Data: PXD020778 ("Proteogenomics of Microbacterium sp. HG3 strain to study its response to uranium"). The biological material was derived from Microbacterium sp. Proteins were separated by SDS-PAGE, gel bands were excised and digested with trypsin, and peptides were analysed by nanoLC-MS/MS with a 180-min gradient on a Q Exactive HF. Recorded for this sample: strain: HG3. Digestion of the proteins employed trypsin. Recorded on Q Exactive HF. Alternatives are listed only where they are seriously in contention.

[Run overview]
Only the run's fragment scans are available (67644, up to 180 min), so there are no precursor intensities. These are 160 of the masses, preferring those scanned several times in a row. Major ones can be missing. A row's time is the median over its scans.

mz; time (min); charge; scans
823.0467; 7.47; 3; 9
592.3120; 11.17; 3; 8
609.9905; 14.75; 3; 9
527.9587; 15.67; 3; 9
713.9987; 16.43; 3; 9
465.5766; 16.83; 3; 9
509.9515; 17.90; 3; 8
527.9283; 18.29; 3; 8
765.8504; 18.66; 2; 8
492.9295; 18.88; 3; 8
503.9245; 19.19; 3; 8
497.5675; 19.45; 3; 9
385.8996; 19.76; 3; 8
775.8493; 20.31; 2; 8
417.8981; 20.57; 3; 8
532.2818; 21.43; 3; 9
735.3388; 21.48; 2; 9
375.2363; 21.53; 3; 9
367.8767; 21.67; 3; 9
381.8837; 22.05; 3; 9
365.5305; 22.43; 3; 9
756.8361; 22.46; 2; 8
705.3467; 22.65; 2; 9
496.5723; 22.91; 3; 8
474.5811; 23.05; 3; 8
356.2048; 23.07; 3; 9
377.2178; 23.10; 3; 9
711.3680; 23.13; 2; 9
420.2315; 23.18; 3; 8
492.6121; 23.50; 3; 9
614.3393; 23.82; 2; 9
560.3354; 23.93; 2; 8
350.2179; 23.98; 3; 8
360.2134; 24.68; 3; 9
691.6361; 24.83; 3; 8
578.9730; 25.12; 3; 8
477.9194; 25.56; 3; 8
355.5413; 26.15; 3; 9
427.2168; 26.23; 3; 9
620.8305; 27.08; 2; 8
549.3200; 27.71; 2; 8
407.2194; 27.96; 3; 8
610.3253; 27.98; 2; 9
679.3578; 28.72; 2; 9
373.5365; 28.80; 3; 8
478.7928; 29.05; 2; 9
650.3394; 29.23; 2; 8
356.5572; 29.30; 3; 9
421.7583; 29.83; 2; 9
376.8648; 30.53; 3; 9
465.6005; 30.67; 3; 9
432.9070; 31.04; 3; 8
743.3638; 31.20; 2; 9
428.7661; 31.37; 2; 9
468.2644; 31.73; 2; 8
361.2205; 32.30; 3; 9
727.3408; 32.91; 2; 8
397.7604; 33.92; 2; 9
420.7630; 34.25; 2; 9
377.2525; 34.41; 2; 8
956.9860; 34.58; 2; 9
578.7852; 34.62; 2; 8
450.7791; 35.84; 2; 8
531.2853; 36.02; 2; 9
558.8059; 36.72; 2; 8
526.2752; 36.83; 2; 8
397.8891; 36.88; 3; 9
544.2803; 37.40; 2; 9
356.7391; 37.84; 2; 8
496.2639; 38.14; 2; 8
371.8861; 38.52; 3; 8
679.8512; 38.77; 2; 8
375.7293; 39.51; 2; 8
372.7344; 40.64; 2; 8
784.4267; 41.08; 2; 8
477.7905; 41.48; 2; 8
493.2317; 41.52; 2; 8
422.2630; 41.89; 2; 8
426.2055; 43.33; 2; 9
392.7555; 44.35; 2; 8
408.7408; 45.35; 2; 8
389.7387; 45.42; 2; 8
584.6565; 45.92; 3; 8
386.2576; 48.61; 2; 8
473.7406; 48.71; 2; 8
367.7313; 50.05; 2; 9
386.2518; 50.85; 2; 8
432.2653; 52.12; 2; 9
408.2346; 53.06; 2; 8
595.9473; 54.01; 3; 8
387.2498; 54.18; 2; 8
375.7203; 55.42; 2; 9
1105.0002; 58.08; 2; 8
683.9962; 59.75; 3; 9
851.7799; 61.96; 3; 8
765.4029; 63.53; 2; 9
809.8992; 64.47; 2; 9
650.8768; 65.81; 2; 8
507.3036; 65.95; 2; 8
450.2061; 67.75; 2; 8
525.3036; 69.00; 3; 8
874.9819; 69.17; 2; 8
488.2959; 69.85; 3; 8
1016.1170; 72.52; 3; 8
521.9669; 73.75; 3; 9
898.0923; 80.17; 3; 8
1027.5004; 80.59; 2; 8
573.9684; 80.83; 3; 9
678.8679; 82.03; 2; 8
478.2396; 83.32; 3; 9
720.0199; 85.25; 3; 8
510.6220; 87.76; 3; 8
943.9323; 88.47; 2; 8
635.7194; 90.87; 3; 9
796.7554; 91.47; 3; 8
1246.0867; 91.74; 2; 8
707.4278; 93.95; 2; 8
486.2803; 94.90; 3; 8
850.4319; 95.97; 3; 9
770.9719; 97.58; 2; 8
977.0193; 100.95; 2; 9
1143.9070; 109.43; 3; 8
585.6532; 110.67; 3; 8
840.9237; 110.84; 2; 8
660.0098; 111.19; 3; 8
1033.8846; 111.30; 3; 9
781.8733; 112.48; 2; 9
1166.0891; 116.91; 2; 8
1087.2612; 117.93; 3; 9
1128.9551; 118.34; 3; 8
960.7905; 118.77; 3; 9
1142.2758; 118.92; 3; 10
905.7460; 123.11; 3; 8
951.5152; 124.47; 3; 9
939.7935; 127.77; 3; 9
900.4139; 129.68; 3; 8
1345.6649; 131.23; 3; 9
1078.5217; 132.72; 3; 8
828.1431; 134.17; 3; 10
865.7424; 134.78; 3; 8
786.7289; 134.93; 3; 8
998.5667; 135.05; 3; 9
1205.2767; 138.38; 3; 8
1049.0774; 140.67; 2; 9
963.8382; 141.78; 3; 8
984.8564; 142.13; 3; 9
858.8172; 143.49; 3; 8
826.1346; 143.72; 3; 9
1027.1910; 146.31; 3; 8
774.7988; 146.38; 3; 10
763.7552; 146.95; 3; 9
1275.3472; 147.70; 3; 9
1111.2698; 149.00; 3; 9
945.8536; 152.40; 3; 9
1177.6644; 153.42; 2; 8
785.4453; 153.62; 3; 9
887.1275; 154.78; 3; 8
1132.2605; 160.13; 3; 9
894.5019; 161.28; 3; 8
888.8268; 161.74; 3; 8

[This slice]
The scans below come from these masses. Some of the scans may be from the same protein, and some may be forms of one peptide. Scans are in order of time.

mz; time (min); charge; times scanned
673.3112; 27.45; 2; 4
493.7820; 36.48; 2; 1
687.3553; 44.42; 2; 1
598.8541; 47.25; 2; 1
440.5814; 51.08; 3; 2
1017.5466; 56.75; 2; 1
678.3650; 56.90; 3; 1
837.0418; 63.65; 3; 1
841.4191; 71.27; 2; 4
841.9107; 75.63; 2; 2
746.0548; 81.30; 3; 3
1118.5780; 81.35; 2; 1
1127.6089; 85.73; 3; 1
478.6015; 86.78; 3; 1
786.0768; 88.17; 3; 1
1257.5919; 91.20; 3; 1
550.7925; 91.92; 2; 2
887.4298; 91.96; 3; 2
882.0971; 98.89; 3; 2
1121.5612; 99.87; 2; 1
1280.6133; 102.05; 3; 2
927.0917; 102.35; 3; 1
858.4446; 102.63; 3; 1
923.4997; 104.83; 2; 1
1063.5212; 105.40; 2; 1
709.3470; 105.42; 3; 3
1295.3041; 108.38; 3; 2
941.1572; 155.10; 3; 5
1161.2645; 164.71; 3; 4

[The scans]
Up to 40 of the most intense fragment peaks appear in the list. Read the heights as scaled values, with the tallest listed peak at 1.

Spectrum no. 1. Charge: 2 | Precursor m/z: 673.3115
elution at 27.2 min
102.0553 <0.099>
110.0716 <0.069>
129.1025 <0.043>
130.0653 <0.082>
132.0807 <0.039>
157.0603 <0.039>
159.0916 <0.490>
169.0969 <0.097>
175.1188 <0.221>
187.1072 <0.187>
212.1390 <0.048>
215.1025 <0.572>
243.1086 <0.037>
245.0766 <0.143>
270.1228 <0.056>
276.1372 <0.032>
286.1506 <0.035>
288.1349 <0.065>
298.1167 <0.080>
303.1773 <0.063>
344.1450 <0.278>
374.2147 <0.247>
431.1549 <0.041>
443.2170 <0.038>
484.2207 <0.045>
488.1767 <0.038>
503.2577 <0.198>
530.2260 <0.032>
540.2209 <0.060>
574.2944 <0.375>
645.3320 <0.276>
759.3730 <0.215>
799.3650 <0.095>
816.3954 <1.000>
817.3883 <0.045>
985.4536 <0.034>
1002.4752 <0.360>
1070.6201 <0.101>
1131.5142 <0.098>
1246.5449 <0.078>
Ion assignments: 175.1188 (y1), 303.1773 (y2), 374.2147 (y3), 503.2577 (y4), 574.2944 (y5), 645.3320 (y6), 759.3730 (y7), 816.3954 (y8), 1002.4752 (y9), 1131.5142 (y10), 1246.5449 (y11), 215.1025 (b2), 344.1450 (b3), 530.2260 (b4), 286.1506 (y2-NH3), 799.3650 (y8-NH3), 985.4536 (y9-NH3), 187.1072 (a2), 243.1086 (int. GNA), 245.0766 (int. DE), 431.1549 (int. DEW), 488.1767 (int. DEWG), 102.0553 (imm. E), 159.0916 (imm. W)
Call: VDEWGNAAEAQR - near certain

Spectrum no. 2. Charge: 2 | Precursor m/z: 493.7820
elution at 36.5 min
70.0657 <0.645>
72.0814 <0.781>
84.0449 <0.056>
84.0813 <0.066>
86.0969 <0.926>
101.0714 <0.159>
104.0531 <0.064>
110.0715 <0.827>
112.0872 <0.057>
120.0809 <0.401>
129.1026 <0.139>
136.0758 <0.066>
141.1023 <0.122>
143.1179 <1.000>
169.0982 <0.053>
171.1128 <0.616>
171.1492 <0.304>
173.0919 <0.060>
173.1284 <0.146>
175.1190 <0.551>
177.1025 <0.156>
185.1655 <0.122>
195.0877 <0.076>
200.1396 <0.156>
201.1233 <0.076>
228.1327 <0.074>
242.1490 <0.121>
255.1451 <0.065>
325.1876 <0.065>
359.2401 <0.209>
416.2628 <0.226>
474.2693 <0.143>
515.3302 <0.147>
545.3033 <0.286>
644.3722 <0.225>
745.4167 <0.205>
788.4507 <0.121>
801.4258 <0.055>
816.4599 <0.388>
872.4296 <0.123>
Ion assignments: 175.1190 (y1), 359.2401 (y3), 474.2693 (y4), 545.3033 (y5), 644.3722 (y6), 745.4167 (y7), 816.4599 (y8), 171.1128 (b2), 242.1490 (b3), 325.1876 (b4-H2O), 143.1179 (a2), 173.0919 (int. AT), 173.1284 (int. TV-CO), 201.1233 (int. TV), 72.0814 (imm. V), 86.0969 (imm. L/I), 112.0872 (imm. R-NH3)
Call: AVATVADLAR - very likely

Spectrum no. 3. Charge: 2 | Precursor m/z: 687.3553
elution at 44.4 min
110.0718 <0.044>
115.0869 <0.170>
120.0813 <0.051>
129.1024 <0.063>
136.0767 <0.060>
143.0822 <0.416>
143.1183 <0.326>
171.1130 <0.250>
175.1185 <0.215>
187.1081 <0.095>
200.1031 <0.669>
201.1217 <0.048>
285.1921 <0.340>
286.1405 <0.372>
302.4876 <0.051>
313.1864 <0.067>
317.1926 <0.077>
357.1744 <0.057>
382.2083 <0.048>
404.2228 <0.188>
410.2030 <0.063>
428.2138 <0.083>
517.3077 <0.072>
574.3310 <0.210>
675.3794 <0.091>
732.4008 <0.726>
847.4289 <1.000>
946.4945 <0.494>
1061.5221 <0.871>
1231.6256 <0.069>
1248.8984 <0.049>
Ion assignments: 175.1185 (y1), 317.1926 (y3), 404.2228 (y4), 517.3077 (y5), 574.3310 (y6), 675.3794 (y7), 732.4008 (y8), 847.4289 (y9), 946.4945 (y10), 1061.5221 (y11), 1231.6256 (y13), 143.0822 (b2), 200.1031 (b3), 313.1864 (b4), 428.2138 (b5), 410.2030 (b5-H2O), 115.0869 (a2), 285.1921 (a4), 143.1183 (int. GL-CO), 171.1130 (int. GL), 201.1217 (int. IS), 286.1405 (int. GLD), 357.1744 (int. AGLD)
Call: AAGLDVDGTGISAAR - near certain

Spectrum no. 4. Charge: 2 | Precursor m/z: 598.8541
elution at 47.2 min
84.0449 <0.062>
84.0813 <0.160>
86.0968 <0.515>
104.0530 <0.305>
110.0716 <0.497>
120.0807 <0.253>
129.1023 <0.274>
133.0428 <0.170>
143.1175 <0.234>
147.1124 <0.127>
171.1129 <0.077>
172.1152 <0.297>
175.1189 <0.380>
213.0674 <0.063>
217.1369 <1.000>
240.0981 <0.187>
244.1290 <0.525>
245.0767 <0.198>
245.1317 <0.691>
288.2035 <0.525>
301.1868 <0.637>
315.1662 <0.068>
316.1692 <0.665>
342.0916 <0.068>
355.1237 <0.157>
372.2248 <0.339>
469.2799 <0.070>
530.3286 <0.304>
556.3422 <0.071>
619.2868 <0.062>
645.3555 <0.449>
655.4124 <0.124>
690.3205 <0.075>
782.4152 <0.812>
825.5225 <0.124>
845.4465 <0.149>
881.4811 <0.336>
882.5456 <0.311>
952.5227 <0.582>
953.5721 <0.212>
Ion assignments: 147.1124 (y1), 301.1868 (y3), 372.2248 (y4), 556.3422 (y6), 655.4124 (y7), 825.5225 (y9), 882.5456 (y10), 953.5721 (y11), 244.1290 (b3), 315.1662 (b4), 129.1023 (y1-H2O), 84.0813 (imm. K-NH3), 86.0968 (imm. L/I)
Call: SGVAGGIVAIAPGK - near certain

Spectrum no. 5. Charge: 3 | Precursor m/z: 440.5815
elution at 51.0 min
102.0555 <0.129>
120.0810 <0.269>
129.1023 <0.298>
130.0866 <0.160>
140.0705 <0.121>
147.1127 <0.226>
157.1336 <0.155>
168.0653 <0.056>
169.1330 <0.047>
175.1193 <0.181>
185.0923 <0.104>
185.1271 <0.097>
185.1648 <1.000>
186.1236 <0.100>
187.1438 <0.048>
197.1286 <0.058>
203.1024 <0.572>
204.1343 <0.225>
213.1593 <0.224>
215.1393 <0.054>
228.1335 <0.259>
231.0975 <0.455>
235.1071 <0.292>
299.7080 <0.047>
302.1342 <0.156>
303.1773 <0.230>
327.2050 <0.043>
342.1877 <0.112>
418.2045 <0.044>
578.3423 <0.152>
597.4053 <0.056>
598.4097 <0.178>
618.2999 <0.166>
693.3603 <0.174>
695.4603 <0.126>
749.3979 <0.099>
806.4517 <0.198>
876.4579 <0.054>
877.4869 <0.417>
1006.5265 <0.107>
Ion assignments: 147.1127 (y1), 204.1343 (y2), 578.3423 (y5), 693.3603 (y6), 806.4517 (y7), 877.4869 (y8), 1006.5265 (y9), 213.1593 (b2), 129.1023 (y1-H2O), 130.0866 (y1-NH3), 186.1236 (y2-H2O), 185.1648 (a2), 157.1336 (int. AL-CO), 185.1271 (int. AL), 187.1438 (int. LT-CO), 197.1286 (int. LT-H2O), 203.1024 (int. TE-CO), 215.1393 (int. LT), 231.0975 (int. TE), 302.1342 (int. TEA), 102.0555 (imm. E), 120.0810 (imm. F)
Call: VLTEALDRFAGK - near certain

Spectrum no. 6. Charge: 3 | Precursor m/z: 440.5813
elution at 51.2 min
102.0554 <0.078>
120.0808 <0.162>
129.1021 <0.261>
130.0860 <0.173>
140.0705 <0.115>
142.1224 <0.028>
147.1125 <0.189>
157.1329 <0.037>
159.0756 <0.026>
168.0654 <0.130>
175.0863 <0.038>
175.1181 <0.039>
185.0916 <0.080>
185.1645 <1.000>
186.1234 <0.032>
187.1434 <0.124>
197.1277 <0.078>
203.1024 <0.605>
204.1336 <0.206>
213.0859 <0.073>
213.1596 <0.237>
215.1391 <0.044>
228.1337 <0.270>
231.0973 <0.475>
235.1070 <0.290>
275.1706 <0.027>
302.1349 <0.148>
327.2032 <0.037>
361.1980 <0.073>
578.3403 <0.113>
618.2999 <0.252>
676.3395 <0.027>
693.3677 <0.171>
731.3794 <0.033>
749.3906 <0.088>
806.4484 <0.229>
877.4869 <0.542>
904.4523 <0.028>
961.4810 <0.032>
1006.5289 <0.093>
Same precursor as scan 5 and at about the same time. The peaks in common include scan 5's b2, y1, y2, y5, y6, y7, y8 and y9.
Ion assignments: 147.1125 (y1), 204.1336 (y2), 275.1706 (y3), 578.3403 (y5), 693.3677 (y6), 806.4484 (y7), 877.4869 (y8), 1006.5289 (y9), 213.1596 (b2), 129.1021 (y1-H2O), 130.0860 (y1-NH3), 186.1234 (y2-H2O), 676.3395 (y6-NH3), 185.1645 (a2), 187.1434 (int. LT-CO), 197.1277 (int. LT-H2O), 203.1024 (int. TE-CO), 213.0859 (int. TE-H2O), 215.1391 (int. LT), 231.0973 (int. TE), 302.1349 (int. TEA), 102.0554 (imm. E), 120.0808 (imm. F)
Call: VLTEALDRFAGK - near certain

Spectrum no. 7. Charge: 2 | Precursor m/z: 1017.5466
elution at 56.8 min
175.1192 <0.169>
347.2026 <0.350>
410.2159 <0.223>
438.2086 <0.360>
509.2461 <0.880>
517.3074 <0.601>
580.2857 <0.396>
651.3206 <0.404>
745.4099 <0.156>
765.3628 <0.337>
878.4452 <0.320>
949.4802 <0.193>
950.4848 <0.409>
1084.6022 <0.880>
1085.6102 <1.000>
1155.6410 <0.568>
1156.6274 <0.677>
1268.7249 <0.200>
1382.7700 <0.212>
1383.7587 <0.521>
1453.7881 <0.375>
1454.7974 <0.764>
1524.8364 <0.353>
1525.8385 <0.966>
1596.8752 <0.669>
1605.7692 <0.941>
Ion assignments: 175.1192 (y1), 347.2026 (y3), 517.3074 (y5), 745.4099 (y7), 1084.6022 (y10), 1155.6410 (y11), 1268.7249 (y12), 1382.7700 (y13), 1453.7881 (y14), 1524.8364 (y15), 438.2086 (b4), 509.2461 (b5), 580.2857 (b6), 651.3206 (b7), 765.3628 (b8), 878.4452 (b9), 949.4802 (b10), 1383.7587 (b14-H2O), 410.2159 (a4), 950.4848 (b10 M+1), 1085.6102 (y10 M+1), 1454.7974 (y14 M+1), 1525.8385 (y15 M+1)
Call: ATQHAAANLAPLEIDAVTAR via the M+1 peak - near certain

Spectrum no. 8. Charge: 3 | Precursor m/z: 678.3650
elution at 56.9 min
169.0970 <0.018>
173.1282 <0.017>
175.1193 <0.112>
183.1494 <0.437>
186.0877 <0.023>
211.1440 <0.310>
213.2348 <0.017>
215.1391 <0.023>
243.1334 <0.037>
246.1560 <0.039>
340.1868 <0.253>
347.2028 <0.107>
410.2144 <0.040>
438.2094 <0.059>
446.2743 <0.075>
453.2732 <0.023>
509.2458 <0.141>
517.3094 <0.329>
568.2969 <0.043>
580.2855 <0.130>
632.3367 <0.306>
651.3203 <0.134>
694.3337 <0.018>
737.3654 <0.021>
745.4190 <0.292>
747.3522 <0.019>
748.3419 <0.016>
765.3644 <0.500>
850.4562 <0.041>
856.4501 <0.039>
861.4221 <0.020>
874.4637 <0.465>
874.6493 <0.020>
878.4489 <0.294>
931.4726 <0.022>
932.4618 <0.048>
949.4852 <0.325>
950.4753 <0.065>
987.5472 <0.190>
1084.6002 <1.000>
Ion assignments: 175.1193 (y1), 246.1560 (y2), 347.2028 (y3), 446.2743 (y4), 517.3094 (y5), 632.3367 (y6), 745.4190 (y7), 874.4637 (y8), 987.5472 (y9), 1084.6002 (y10), 438.2094 (b4), 509.2458 (b5), 580.2855 (b6), 651.3203 (b7), 765.3644 (b8), 878.4489 (b9), 949.4852 (b10), 856.4501 (y8-H2O), 747.3522 (b8-H2O), 748.3419 (b8-NH3), 861.4221 (b9-NH3), 931.4726 (b10-H2O), 932.4618 (b10-NH3), 410.2144 (a4), 737.3654 (a8), 850.4562 (a9), 169.0970 (int. AP), 183.1494 (int. PL-CO), 186.0877 (int. AN), 211.1440 (int. PL), 215.1391 (int. LE-CO), 243.1334 (int. LE), 340.1868 (int. PLE), 453.2732 (int. PLEI), 568.2969 (int. PLEID)
Call: ATQHAAANLAPLEIDAVTAR - near certain

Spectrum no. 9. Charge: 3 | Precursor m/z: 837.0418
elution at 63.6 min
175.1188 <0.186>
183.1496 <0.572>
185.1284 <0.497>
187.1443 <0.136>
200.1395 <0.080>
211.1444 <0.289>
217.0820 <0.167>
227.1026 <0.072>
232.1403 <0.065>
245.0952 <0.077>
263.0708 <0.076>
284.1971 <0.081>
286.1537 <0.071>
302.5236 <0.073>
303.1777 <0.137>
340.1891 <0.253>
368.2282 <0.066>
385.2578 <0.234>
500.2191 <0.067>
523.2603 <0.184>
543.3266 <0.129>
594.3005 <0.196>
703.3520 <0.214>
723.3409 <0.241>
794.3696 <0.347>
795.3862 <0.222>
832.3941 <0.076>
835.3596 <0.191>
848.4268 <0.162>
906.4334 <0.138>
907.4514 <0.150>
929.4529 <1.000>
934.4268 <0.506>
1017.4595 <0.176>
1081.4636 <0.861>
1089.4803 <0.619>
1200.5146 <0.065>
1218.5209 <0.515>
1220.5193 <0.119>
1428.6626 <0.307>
Ion assignments: 175.1188 (y1), 385.2578 (y3), 543.3266 (y5), 703.3520 (y6), 832.3941 (y7), 929.4529 (y8), 1089.4803 (y9), 1218.5209 (y10), 1428.6626 (y12), 835.3596 (b7), 934.4268 (b8), 1081.4636 (b9), 368.2282 (y3-NH3), 1200.5146 (y10-H2O), 1017.4595 (b9-CH4SO), 906.4334 (a8), 183.1496 (int. PL-CO), 211.1444 (int. PL), 227.1026 (int. PE), 245.0952 (int. M(ox)P), 286.1537 (int. ER), 340.1891 (int. PLE), 500.2191 (int. PLEC(cam))
Call: DGTEREFVM(ox)PLEC(cam)PEC(cam)GTPLR - near certain
Probably mixed in: IAVPNKGSLSETAADM(ox)LAEAGYAGR (3+, m/z 836.75): 185.1284 (b2), 232.1403 (y2), 284.1971 (b3), 303.1777 (y3), 523.2603 (y5), 594.3005 (y6), 723.3409 (y7)

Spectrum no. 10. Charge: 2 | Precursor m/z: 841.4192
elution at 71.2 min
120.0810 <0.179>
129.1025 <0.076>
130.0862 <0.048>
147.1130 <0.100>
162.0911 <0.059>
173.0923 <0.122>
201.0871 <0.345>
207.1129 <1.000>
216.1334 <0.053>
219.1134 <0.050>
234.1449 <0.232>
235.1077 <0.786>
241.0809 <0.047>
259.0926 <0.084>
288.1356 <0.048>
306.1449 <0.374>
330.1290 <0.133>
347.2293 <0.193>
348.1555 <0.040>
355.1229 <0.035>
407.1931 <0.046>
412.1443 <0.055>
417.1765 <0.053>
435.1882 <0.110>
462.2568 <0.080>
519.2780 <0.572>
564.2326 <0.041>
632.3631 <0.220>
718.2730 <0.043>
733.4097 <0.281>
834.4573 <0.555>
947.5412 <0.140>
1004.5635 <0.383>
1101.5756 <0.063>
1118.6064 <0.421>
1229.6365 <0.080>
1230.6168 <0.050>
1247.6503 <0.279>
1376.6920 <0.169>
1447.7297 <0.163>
Ion assignments: 147.1130 (y1), 234.1449 (y2), 347.2293 (y3), 462.2568 (y4), 519.2780 (y5), 632.3631 (y6), 733.4097 (y7), 834.4573 (y8), 947.5412 (y9), 1004.5635 (y10), 1118.6064 (y11), 1247.6503 (y12), 1376.6920 (y13), 1447.7297 (y14), 235.1077 (b2), 306.1449 (b3), 435.1882 (b4), 564.2326 (b5), 129.1025 (y1-H2O), 130.0862 (y1-NH3), 216.1334 (y2-H2O), 1101.5756 (y11-NH3), 1229.6365 (y12-H2O), 1230.6168 (y12-NH3), 288.1356 (b3-H2O), 417.1765 (b4-H2O), 718.2730 (b7-NH3), 207.1129 (a2), 407.1931 (a4), 173.0923 (int. AE-CO), 201.0871 (int. AE), 219.1134 (int. FA), 241.0809 (int. EE-H2O), 259.0926 (int. EE), 330.1290 (int. AEE), 348.1555 (int. FAE), 120.0810 (imm. F)
Call: SFAEENGLTTIGDLSK - near certain

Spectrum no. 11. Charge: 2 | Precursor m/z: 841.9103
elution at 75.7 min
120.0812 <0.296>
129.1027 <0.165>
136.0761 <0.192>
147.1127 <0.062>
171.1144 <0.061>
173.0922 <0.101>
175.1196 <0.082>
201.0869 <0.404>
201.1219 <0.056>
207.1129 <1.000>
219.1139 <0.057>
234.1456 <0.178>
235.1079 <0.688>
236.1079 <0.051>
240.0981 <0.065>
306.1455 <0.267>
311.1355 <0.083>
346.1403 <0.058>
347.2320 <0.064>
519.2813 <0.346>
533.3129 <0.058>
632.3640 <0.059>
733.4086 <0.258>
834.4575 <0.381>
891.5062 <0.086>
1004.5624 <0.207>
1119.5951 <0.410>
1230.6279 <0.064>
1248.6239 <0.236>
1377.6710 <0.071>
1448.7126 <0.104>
Against scan 10, this peptide measures about 0.98 Da heavier. Recurring here: scan 10's y1, y2, y3, y5, y6, y7, y8 and y10. Shifted by that mass: scan 10's y11 to 1119.5951, y12 to 1248.6239, y13 to 1377.6710, y14 to 1448.7126.
Ion assignments: 147.1127 (y1), 234.1456 (y2), 347.2320 (y3), 519.2813 (y5), 632.3640 (y6), 733.4086 (y7), 834.4575 (y8), 1004.5624 (y10), 1119.5951 (y11), 1248.6239 (y12), 1377.6710 (y13), 1448.7126 (y14), 235.1079 (b2), 306.1455 (b3), 129.1027 (y1-H2O), 1230.6279 (y12-H2O), 207.1129 (a2), 171.1144 (int. GL), 173.0922 (int. AE-CO), 201.0869 (int. AE), 201.1219 (int. LS), 219.1139 (int. FA), 120.0812 (imm. F)
Call: SFAEEN(deam)GLTTIGDLSK - near certain

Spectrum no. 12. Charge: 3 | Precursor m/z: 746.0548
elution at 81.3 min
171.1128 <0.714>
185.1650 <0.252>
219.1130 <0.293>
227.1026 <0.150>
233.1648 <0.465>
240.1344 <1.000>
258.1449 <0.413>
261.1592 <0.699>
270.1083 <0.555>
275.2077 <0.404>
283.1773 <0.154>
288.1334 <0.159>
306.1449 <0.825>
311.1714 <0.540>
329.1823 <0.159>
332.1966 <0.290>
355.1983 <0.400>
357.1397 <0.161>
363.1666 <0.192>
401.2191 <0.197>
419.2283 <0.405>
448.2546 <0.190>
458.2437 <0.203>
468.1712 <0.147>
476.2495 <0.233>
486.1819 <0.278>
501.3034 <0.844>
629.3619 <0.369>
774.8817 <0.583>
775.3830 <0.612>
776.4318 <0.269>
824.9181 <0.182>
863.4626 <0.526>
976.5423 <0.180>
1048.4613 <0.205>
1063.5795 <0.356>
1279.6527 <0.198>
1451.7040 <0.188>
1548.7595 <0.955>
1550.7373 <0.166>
Ion assignments: 275.2077 (y2), 501.3034 (y4), 629.3619 (y6), 776.4318 (y7), 863.4626 (y8), 976.5423 (y9), 1063.5795 (y10), 1279.6527 (y12), 1451.7040 (y14), 1548.7595 (y15), 774.8817 (y15²⁺), 171.1128 (b2), 258.1449 (b3), 329.1823 (b4), 476.2495 (b5), 240.1344 (b3-H2O), 311.1714 (b4-H2O), 458.2437 (b5-H2O), 448.2546 (a5), 219.1130 (int. AF), 227.1026 (int. PE), 233.1648 (int. FL-CO), 261.1592 (int. FL), 270.1083 (int. PGD), 288.1334 (int. SAF-H2O), 306.1449 (int. SAF), 332.1966 (int. AFL), 355.1983 (int. PEK), 357.1397 (int. PGDS), 363.1666 (int. SFGA), 419.2283 (int. ISAF), 486.1819 (int. PGDSE), 775.3830 (y15²⁺ M+1)
Call: GISAFLVPGDSESLSFGAPEKK - near certain

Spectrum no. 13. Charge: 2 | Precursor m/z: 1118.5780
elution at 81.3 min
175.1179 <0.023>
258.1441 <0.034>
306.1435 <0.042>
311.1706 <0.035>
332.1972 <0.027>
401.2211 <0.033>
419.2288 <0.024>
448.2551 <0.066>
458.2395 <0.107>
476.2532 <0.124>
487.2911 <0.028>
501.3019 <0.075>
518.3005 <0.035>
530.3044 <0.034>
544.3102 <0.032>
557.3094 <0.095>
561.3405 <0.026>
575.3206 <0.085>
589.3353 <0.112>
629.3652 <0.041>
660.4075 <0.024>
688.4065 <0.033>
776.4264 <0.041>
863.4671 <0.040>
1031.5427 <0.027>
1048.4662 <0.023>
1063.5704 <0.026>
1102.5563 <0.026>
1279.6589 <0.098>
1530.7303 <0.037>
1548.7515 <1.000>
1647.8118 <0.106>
The same neutral mass as scan 12, at another charge and at about the same time. Recurring here: scan 12's b5, y4, y6, y7, y8, y10, y12 and y15.
Ion assignments: 501.3019 (y4), 629.3652 (y6), 776.4264 (y7), 863.4671 (y8), 1063.5704 (y10), 1279.6589 (y12), 1548.7515 (y15), 1647.8118 (y16), 258.1441 (b3), 476.2532 (b5), 589.3353 (b6), 688.4065 (b7), 1530.7303 (y15-H2O), 311.1706 (b4-H2O), 458.2395 (b5-H2O), 448.2551 (a5), 561.3405 (a6), 660.4075 (a7), 306.1435 (int. SAF), 332.1972 (int. AFL), 419.2288 (int. ISAF)
Call: GISAFLVPGDSESLSFGAPEKK - very likely

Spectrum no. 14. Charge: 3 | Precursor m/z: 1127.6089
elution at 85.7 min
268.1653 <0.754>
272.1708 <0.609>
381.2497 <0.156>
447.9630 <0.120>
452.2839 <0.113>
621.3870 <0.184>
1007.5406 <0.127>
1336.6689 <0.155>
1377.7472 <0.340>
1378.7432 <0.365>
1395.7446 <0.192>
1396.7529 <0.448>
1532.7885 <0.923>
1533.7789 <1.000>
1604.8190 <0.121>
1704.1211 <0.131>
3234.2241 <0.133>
Ion assignments: 272.1708 (y2), 621.3870 (y5), 1336.6689 (y12), 1532.7885 (y14), 1007.5406 (b10), 1395.7446 (b14), 1377.7472 (b14-H2O), 268.1653 (int. PVA), 381.2497 (int. IPVA), 452.2839 (int. PVALA), 1378.7432 (b14-H2O M+1), 1396.7529 (b14 M+1), 1533.7789 (y14 M+1)
Call: LGSVASELLHSSTIPVALAPVGTAQQDDHVIPR via the M+2 peak - toss-up

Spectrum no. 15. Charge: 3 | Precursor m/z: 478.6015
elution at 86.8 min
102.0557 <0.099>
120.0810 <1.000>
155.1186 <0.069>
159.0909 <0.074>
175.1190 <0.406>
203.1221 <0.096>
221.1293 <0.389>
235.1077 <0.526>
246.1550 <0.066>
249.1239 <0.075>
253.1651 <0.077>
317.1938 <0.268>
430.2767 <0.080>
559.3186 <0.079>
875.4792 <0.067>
Ion assignments: 175.1190 (y1), 246.1550 (y2), 317.1938 (y3), 430.2767 (y4), 559.3186 (y5), 875.4792 (b7), 235.1077 (a2), 102.0557 (imm. E), 120.0810 (imm. F)
Call: DFLRPVFELAAR - very likely

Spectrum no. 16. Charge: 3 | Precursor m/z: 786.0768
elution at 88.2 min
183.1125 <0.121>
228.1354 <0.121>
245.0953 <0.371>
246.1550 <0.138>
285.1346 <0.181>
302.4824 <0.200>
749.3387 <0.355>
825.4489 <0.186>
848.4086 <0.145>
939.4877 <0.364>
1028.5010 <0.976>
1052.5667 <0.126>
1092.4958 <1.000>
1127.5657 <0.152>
Ion assignments: 246.1550 (y2), 749.3387 (y7), 848.4086 (y8), 1092.4958 (y10), 228.1354 (b2), 825.4489 (b8), 939.4877 (b9), 1052.5667 (b10), 1028.5010 (y10-CH4SO), 1127.5657 (y11-CH4SO), 245.0953 (int. PM(ox))
Call: QVLDLGAQNLIVPM(ox)VSSAEEAR - very likely

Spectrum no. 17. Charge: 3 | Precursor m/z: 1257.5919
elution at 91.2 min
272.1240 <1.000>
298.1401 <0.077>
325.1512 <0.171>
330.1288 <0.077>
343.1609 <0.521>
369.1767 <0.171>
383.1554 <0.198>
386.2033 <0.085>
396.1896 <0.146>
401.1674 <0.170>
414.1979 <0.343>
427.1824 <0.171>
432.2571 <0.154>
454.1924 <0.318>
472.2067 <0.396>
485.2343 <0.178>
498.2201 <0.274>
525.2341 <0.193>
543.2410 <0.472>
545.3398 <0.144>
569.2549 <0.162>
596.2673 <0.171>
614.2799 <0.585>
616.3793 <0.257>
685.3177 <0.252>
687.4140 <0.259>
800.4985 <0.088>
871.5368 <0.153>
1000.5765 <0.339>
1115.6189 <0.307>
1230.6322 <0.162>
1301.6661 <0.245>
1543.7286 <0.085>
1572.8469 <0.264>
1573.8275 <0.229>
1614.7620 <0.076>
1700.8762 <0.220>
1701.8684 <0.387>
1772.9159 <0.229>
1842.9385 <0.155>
Ion assignments: no assignments
Call: no confident match
Part of the spectrum fits: AAEAEAAAGEDFGGQSFTSEAAGAGTLADDEALAALREK (3+, m/z 1256.92): 272.1240 (b3), 343.1609 (b4), 432.2571 (y3), 472.2067 (b5), 543.2410 (b6), 545.3398 (y4), 614.2799 (b7), 616.3793 (y5), 685.3177 (b8), 687.4140 (y6), 800.4985 (y7), 871.5368 (y8), 1000.5765 (y9), 1230.6322 (y11), 1301.6661 (y12), 1700.8762 (y17)

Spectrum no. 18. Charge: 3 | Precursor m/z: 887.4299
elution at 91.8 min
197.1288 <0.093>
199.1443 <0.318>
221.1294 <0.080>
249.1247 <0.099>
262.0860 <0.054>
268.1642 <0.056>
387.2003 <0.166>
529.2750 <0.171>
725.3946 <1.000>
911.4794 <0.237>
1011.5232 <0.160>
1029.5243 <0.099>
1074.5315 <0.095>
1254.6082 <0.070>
Ion assignments: 387.2003 (y3), 529.2750 (y5), 725.3946 (y7), 911.4794 (y8), 1074.5315 (y9), 199.1443 (b2), 1011.5232 (b10), 1254.6082 (b12), 197.1288 (int. PV), 262.0860 (int. NM(ox)), 268.1642 (int. PVA)
Call: VVVSDGGHFIGWANM(ox)YWPVAAPDR - very likely
Protein: Thiamine pyrophosphate-binding protein (NMQ05_05720, A0ACD4B9P6, Microbacterium maritypicum)

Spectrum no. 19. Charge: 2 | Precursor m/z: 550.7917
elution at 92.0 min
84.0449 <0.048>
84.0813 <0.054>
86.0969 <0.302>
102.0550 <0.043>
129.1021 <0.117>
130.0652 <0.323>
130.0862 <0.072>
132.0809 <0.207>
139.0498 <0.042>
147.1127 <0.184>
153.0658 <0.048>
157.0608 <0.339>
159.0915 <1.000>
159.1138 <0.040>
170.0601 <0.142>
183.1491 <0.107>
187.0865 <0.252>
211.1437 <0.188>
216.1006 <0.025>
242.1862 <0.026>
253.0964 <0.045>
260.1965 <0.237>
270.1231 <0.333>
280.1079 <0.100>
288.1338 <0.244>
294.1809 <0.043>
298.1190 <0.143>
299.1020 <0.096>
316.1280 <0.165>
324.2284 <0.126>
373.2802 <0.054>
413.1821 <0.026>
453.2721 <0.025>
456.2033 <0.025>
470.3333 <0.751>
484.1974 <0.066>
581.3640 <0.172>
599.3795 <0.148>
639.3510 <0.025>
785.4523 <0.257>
Ion assignments: 147.1127 (y1), 260.1965 (y2), 373.2802 (y3), 470.3333 (y4), 599.3795 (y5), 785.4523 (y6), 316.1280 (b2), 129.1021 (y1-H2O), 130.0862 (y1-NH3), 242.1862 (y2-H2O), 581.3640 (y5-H2O), 298.1190 (b2-H2O), 484.1974 (b3-H2O), 102.0550 (a1), 288.1338 (a2), 183.1491 (int. PL-CO), 211.1437 (int. PL), 324.2284 (int. PLL), 413.1821 (int. WEP), 453.2721 (int. EPLL), 84.0449 (imm. E-H2O), 84.0813 (imm. K-NH3), 86.0969 (imm. L/I), 159.0915 (imm. W)
Call: EWWEPLLK - near certain

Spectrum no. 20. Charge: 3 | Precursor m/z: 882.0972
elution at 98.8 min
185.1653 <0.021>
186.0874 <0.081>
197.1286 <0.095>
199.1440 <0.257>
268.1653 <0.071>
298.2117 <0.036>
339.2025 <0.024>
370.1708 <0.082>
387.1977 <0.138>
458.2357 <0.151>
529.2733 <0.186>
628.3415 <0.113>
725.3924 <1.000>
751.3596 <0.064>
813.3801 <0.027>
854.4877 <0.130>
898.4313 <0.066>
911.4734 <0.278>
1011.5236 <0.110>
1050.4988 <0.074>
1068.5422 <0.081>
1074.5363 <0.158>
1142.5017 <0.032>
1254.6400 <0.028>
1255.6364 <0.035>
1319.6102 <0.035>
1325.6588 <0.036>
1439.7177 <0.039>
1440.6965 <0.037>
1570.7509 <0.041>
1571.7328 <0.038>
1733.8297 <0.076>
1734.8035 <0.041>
Relative to scan 18, this peptide measures about 16.00 Da lighter. Shared peaks include that scan's b2, b10, y3, y5, y7, y8 and y9.
Ion assignments: 387.1977 (y3), 458.2357 (y4), 529.2733 (y5), 628.3415 (y6), 725.3924 (y7), 911.4734 (y8), 1074.5363 (y9), 1319.6102 (y11), 199.1440 (b2), 298.2117 (b3), 898.4313 (b9), 1011.5236 (b10), 1068.5422 (b11), 1254.6400 (b12), 1325.6588 (b13), 1439.7177 (b14), 1570.7509 (b15), 1733.8297 (b16), 370.1708 (y3-NH3), 186.0874 (int. AN), 197.1286 (int. PV), 268.1653 (int. PVA), 339.2025 (int. PVAA), 1255.6364 (b12 M+1)
Call: VVVSDGGHFIGWANMYWPVAAPDR - near certain
Protein: Thiamine pyrophosphate-binding protein (NMQ05_05720, A0ACD4B9P6, Microbacterium maritypicum)

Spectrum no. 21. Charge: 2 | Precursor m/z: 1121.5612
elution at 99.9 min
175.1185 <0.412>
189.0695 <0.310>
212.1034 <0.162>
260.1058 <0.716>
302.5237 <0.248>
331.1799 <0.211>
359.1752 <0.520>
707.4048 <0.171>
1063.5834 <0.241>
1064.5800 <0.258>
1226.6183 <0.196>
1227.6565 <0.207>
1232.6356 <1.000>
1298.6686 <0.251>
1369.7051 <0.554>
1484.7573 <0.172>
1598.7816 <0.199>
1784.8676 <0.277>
Ion assignments: 1064.5800 (y10), 1298.6686 (y12), 1369.7051 (y13), 1598.7816 (y15), 1784.8676 (y16), 189.0695 (b2), 260.1058 (b3), 359.1752 (b4), 331.1799 (a4)
Call: GMAVVWNDAAYGAEVN(deam)LYGLK - toss-up; or GMAVVWNDAAYGAEVNLYGLK via the M+1 peak - long shot; or GMAVVWN(deam)DAAYGAEVNLYGLK - long shot
Protein: Thiamine pyrophosphate-binding protein (NMQ05_05720, A0ACD4B9P6, Microbacterium maritypicum)

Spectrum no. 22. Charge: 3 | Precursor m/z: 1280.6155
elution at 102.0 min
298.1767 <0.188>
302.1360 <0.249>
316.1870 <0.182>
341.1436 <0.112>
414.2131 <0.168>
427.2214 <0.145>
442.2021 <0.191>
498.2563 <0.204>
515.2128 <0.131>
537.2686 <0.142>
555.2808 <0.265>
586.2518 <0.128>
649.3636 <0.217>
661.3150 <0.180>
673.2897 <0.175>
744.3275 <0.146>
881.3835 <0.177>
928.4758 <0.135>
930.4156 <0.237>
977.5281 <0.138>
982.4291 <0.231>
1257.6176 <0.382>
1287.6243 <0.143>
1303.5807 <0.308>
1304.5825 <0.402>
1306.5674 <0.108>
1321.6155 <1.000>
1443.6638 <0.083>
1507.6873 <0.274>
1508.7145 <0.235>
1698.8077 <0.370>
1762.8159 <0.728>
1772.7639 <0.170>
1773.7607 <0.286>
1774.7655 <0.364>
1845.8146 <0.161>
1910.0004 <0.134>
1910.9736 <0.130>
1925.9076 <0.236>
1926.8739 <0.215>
Ion assignments: 661.3150 (y5), 930.4156 (y8), 1303.5807 (y11), 1772.7639 (y15), 649.3636 (b6), 1304.5825 (y11 M+1), 1773.7607 (y15 M+1), 1774.7655 (y15 M+2)
Call: ELHLGVPMVPTTDYINTIAPENEPEFPGDEEVER via the M+2 peak - toss-up

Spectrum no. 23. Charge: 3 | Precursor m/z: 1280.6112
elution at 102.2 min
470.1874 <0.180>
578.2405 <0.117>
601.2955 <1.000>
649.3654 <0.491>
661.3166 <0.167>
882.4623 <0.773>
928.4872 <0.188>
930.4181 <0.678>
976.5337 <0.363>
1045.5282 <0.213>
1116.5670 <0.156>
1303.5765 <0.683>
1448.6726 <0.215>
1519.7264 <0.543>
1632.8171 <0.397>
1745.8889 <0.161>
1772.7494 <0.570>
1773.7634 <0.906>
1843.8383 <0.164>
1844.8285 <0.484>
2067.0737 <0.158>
Ion assignments: 661.3166 (y5), 930.4181 (y8), 1303.5765 (y11), 1772.7494 (y15), 649.3654 (b6), 976.5337 (b9), 470.1874 (int. PENE), 1773.7634 (y15 M+1)
Call: ELHLGVPMVPTTDYINTIAPENEPEFPGDEEVER via the M+2 peak - long shot; or ELHLGVPMVPTTDYIN(deam)TIAPENEPEFPGDEEVER via the M+1 peak - long shot; or ELHLGVPMVPTTDYINTIAPEN(deam)EPEFPGDEEVER via the M+1 peak - long shot

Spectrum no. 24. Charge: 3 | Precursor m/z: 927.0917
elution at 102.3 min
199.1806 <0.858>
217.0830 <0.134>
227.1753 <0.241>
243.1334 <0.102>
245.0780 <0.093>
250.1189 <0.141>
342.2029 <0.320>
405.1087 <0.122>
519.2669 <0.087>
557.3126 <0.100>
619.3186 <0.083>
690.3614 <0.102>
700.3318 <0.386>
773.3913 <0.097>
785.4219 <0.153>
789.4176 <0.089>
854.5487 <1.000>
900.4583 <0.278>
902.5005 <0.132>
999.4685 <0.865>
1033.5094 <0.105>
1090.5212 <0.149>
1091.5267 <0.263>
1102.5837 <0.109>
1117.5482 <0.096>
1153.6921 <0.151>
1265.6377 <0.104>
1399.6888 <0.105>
Ion assignments: 557.3126 (y4), 785.4219 (y6), 900.4583 (y7), 227.1753 (b2), 342.2029 (b3), 199.1806 (a2), 405.1087 (int. DEC(cam))
Call: LLDEC(cam)ADC(cam)DLLAFIDDDEVPRER - toss-up

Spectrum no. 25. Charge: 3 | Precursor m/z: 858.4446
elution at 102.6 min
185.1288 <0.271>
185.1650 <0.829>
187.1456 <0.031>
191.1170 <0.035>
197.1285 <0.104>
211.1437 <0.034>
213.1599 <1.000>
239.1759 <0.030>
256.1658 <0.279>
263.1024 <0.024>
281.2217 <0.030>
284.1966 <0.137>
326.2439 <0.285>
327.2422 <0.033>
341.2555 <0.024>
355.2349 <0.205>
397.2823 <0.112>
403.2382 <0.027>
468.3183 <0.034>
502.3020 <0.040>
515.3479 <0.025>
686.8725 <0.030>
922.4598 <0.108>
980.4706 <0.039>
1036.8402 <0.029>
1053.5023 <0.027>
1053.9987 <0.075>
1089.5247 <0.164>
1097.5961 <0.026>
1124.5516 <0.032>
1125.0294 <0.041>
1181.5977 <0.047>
Ion assignments: 515.3479 (y4), 922.4598 (y18²⁺), 1053.5023 (y20²⁺), 1124.5516 (y22²⁺), 213.1599 (b2), 326.2439 (b3), 397.2823 (b4), 468.3183 (b5), 1097.5961 (y11-NH3), 185.1650 (a2), 185.1288 (int. IA), 256.1658 (int. IAA), 263.1024 (int. FD), 284.1966 (int. VIA), 355.2349 (int. VIAA), 403.2382 (int. IAAF)
Call: IVIAAFDGWNDAGEAASGAIEALRR - very likely

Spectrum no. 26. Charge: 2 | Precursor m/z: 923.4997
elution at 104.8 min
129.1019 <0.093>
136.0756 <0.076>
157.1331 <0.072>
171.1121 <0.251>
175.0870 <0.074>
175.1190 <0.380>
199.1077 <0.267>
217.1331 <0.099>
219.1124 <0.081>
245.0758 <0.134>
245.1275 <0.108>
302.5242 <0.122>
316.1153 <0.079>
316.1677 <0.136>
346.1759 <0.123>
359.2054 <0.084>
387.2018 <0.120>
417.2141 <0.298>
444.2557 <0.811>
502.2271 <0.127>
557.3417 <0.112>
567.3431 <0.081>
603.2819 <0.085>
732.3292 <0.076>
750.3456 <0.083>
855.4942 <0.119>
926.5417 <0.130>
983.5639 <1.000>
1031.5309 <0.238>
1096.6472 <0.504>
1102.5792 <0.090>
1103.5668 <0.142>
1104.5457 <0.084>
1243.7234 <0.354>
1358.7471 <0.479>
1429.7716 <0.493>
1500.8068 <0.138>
Ion assignments: 175.1190 (y1), 444.2557 (y4), 557.3417 (y5), 855.4942 (y8), 926.5417 (y9), 983.5639 (y10), 1096.6472 (y11), 1243.7234 (y12), 1358.7471 (y13), 1429.7716 (y14), 1500.8068 (y15), 199.1077 (b2), 346.1759 (b3), 417.2141 (b4), 603.2819 (b6), 750.3456 (b7), 732.3292 (b7-H2O), 171.1121 (a2), 217.1331 (int. PF-CO), 219.1124 (int. FA), 245.1275 (int. PF), 316.1677 (int. PFA), 387.2018 (int. PFAA), 502.2271 (int. PFAAD)
Call: TPFAADFIGAANLLPATR - near certain
Protein: ABC-type quaternary amine transporter (F6W70_16980, A0AAD3ZXP1, Microbacterium maritypicum)

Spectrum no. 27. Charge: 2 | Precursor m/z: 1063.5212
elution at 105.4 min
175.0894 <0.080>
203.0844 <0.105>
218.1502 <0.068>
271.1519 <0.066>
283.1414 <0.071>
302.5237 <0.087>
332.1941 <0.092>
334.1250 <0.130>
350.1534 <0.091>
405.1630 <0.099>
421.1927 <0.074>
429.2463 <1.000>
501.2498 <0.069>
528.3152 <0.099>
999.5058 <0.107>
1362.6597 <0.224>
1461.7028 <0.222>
Ion assignments: 218.1502 (y2), 332.1941 (y3), 429.2463 (y4), 528.3152 (y5), 1362.6597 (y12), 203.0844 (b2), 334.1250 (b3), 405.1630 (b4), 175.0894 (a2), 283.1414 (int. PNA), 350.1534 (int. MAF)
Call: AMMAFLVDAYVEEQVPNAK - near certain

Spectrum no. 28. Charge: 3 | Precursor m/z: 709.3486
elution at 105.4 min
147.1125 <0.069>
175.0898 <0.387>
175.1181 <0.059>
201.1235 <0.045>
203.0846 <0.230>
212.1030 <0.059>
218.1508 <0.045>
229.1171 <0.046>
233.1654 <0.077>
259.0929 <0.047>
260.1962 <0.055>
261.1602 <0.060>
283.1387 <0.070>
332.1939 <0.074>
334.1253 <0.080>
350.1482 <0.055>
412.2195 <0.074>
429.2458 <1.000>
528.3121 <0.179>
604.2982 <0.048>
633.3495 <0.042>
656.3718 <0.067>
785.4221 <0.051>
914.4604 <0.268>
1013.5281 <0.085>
The same neutral mass as scan 27, at another charge and at about the same time. The peaks in common include that scan's b2, b3, y2, y3, y4 and y5.
Ion assignments: 147.1125 (y1), 218.1508 (y2), 332.1939 (y3), 429.2458 (y4), 528.3121 (y5), 656.3718 (y6), 785.4221 (y7), 914.4604 (y8), 1013.5281 (y9), 203.0846 (b2), 334.1253 (b3), 201.1235 (y2-NH3), 412.2195 (y4-NH3), 175.0898 (a2), 212.1030 (int. PN), 229.1171 (int. VE), 233.1654 (int. FL-CO), 259.0929 (int. EE), 261.1602 (int. FL), 283.1387 (int. PNA)
Call: AMMAFLVDAYVEEQVPNAK - near certain

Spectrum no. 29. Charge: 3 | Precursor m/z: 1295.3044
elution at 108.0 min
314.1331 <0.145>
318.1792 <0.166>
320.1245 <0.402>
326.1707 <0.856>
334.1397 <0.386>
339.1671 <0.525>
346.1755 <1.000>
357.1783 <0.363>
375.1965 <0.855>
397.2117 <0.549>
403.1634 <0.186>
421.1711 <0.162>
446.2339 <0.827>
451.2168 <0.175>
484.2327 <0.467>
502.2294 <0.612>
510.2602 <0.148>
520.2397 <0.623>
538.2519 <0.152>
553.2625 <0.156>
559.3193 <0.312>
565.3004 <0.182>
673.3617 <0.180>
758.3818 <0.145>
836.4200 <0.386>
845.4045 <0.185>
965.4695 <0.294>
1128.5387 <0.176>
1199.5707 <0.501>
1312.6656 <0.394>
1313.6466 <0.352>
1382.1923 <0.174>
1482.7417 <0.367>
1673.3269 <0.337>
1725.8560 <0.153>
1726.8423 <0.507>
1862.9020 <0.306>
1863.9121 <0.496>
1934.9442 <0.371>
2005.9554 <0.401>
Ion assignments: no assignments
Call: none found
Part of the spectrum fits: VTYSSPEVASVGVTEEAAVAAHGADAVIAYEYNLAGNGK (3+, m/z 1294.30): 318.1792 (y3), 375.1965 (y4), 446.2339 (y5), 451.2168 (b4), 538.2519 (b5), 559.3193 (y6), 673.3617 (y7), 965.4695 (y9), 1128.5387 (y10), 1199.5707 (y11), 1862.9020 (y18)

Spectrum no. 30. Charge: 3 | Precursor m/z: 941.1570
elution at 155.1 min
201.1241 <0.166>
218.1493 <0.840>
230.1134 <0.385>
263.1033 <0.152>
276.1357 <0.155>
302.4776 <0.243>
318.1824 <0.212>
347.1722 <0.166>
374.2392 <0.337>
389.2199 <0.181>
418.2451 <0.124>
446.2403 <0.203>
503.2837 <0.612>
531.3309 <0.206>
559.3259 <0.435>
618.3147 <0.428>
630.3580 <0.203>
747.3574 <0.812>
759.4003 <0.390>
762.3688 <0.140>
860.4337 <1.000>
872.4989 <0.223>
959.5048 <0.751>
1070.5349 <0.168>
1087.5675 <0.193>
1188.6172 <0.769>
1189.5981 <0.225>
Ion assignments: 218.1493 (y2), 374.2392 (y4), 503.2837 (y5), 618.3147 (y6), 747.3574 (y7), 860.4337 (y8), 959.5048 (y9), 1087.5675 (y10), 1188.6172 (y11), 318.1824 (b3), 389.2199 (b4), 446.2403 (b5), 559.3259 (b6), 630.3580 (b7), 759.4003 (b8), 872.4989 (b9), 201.1241 (y2-NH3), 1070.5349 (y10-NH3), 418.2451 (a5), 531.3309 (a6), 230.1134 (int. TQ), 263.1033 (int. DF), 276.1357 (int. FAG)
Call: AVFAGIAELGIDFTDITQVLEDEGVAK - near certain

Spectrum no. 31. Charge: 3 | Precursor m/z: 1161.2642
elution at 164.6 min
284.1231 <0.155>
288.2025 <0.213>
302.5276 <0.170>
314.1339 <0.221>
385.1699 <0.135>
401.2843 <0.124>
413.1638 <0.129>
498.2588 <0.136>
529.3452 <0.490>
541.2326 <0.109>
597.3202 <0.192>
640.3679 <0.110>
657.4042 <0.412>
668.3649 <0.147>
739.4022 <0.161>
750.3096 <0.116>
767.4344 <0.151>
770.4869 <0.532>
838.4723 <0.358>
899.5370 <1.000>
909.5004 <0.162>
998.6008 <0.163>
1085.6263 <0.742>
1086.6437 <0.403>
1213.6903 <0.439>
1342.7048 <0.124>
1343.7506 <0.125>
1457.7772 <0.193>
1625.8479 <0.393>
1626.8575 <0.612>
Ion assignments: 288.2025 (y2), 401.2843 (y3), 529.3452 (y4), 657.4042 (y5), 770.4869 (y6), 899.5370 (y7), 998.6008 (y8), 1085.6263 (y9), 1213.6903 (y10), 1457.7772 (y12), 1625.8479 (y14), 668.3649 (b7), 767.4344 (b8), 838.4723 (b9), 909.5004 (b10), 1626.8575 (b17), 640.3679 (y5-NH3), 284.1231 (int. DPA), 314.1339 (int. PTD), 385.1699 (int. PTDA), 413.1638 (int. PADE), 498.2588 (int. PTDAL), 597.3202 (int. PTDALV)
Call: GLPTDALVAAVSAALEFDDPADEQSVELQQLLR - near certain

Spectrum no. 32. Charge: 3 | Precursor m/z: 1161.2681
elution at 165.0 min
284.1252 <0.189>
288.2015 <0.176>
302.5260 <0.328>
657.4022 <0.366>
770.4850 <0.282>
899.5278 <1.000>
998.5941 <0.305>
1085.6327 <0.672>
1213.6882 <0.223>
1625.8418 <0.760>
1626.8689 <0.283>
Same precursor as scan 31 and at about the same time. Shared peaks include scan 31's y2, y5, y6, y7, y8, y9, y10 and y14.
Ion assignments: 288.2015 (y2), 657.4022 (y5), 770.4850 (y6), 899.5278 (y7), 998.5941 (y8), 1085.6327 (y9), 1213.6882 (y10), 1625.8418 (y14), 1626.8689 (b17), 284.1252 (int. DPA)
Call: GLPTDALVAAVSAALEFDDPADEQSVELQQLLR - very likely

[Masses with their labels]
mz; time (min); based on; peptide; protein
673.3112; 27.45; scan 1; VDEWGNAAEAQR; -
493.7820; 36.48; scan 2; AVATVADLAR; -
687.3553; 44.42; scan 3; AAGLDVDGTGISAAR; -
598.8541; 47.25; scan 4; SGVAGGIVAIAPGK; -
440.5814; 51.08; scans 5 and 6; VLTEALDRFAGK; -
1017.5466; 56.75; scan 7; ATQHAAANLAPLEIDAVTAR via the M+1 peak; -
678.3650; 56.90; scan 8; ATQHAAANLAPLEIDAVTAR; -
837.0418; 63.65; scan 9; DGTEREFVM(ox)PLEC(cam)PEC(cam)GTPLR; -
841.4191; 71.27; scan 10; SFAEENGLTTIGDLSK; -
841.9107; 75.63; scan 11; SFAEEN(deam)GLTTIGDLSK; -
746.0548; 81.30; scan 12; GISAFLVPGDSESLSFGAPEKK; -
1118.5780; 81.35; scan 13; GISAFLVPGDSESLSFGAPEKK; -
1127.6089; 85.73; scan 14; LGSVASELLHSSTIPVALAPVGTAQQDDHVIPR via the M+2 peak (uncertain); -
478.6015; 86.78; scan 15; DFLRPVFELAAR; -
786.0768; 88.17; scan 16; QVLDLGAQNLIVPM(ox)VSSAEEAR; -
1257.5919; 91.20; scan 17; unknown; -
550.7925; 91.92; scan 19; EWWEPLLK; -
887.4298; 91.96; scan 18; VVVSDGGHFIGWANM(ox)YWPVAAPDR; Thiamine pyrophosphate-binding protein (A0ACD4B9P6)
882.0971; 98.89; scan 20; VVVSDGGHFIGWANMYWPVAAPDR; Thiamine pyrophosphate-binding protein (A0ACD4B9P6)
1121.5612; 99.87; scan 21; GMAVVWNDAAYGAEVN(deam)LYGLK (uncertain); Thiamine pyrophosphate-binding protein (A0ACD4B9P6)
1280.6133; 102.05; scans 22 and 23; ELHLGVPMVPTTDYINTIAPENEPEFPGDEEVER via the M+2 peak (uncertain); -
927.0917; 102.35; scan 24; LLDEC(cam)ADC(cam)DLLAFIDDDEVPRER (uncertain); -
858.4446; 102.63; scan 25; IVIAAFDGWNDAGEAASGAIEALRR; -
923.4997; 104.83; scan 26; TPFAADFIGAANLLPATR; ABC-type quaternary amine transporter (A0AAD3ZXP1)
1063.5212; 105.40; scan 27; AMMAFLVDAYVEEQVPNAK; -
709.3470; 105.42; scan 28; AMMAFLVDAYVEEQVPNAK; -
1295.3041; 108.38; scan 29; unknown; -
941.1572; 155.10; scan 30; AVFAGIAELGIDFTDITQVLEDEGVAK; -
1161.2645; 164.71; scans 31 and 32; GLPTDALVAAVSAALEFDDPADEQSVELQQLLR; -

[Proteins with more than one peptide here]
- Scans 18, 20 and 21: 2 peptides of Thiamine pyrophosphate-binding protein (NMQ05_05720, A0ACD4B9P6, Microbacterium maritypicum). These scans cover residues 375-398 and 455-475 of its 549 residues.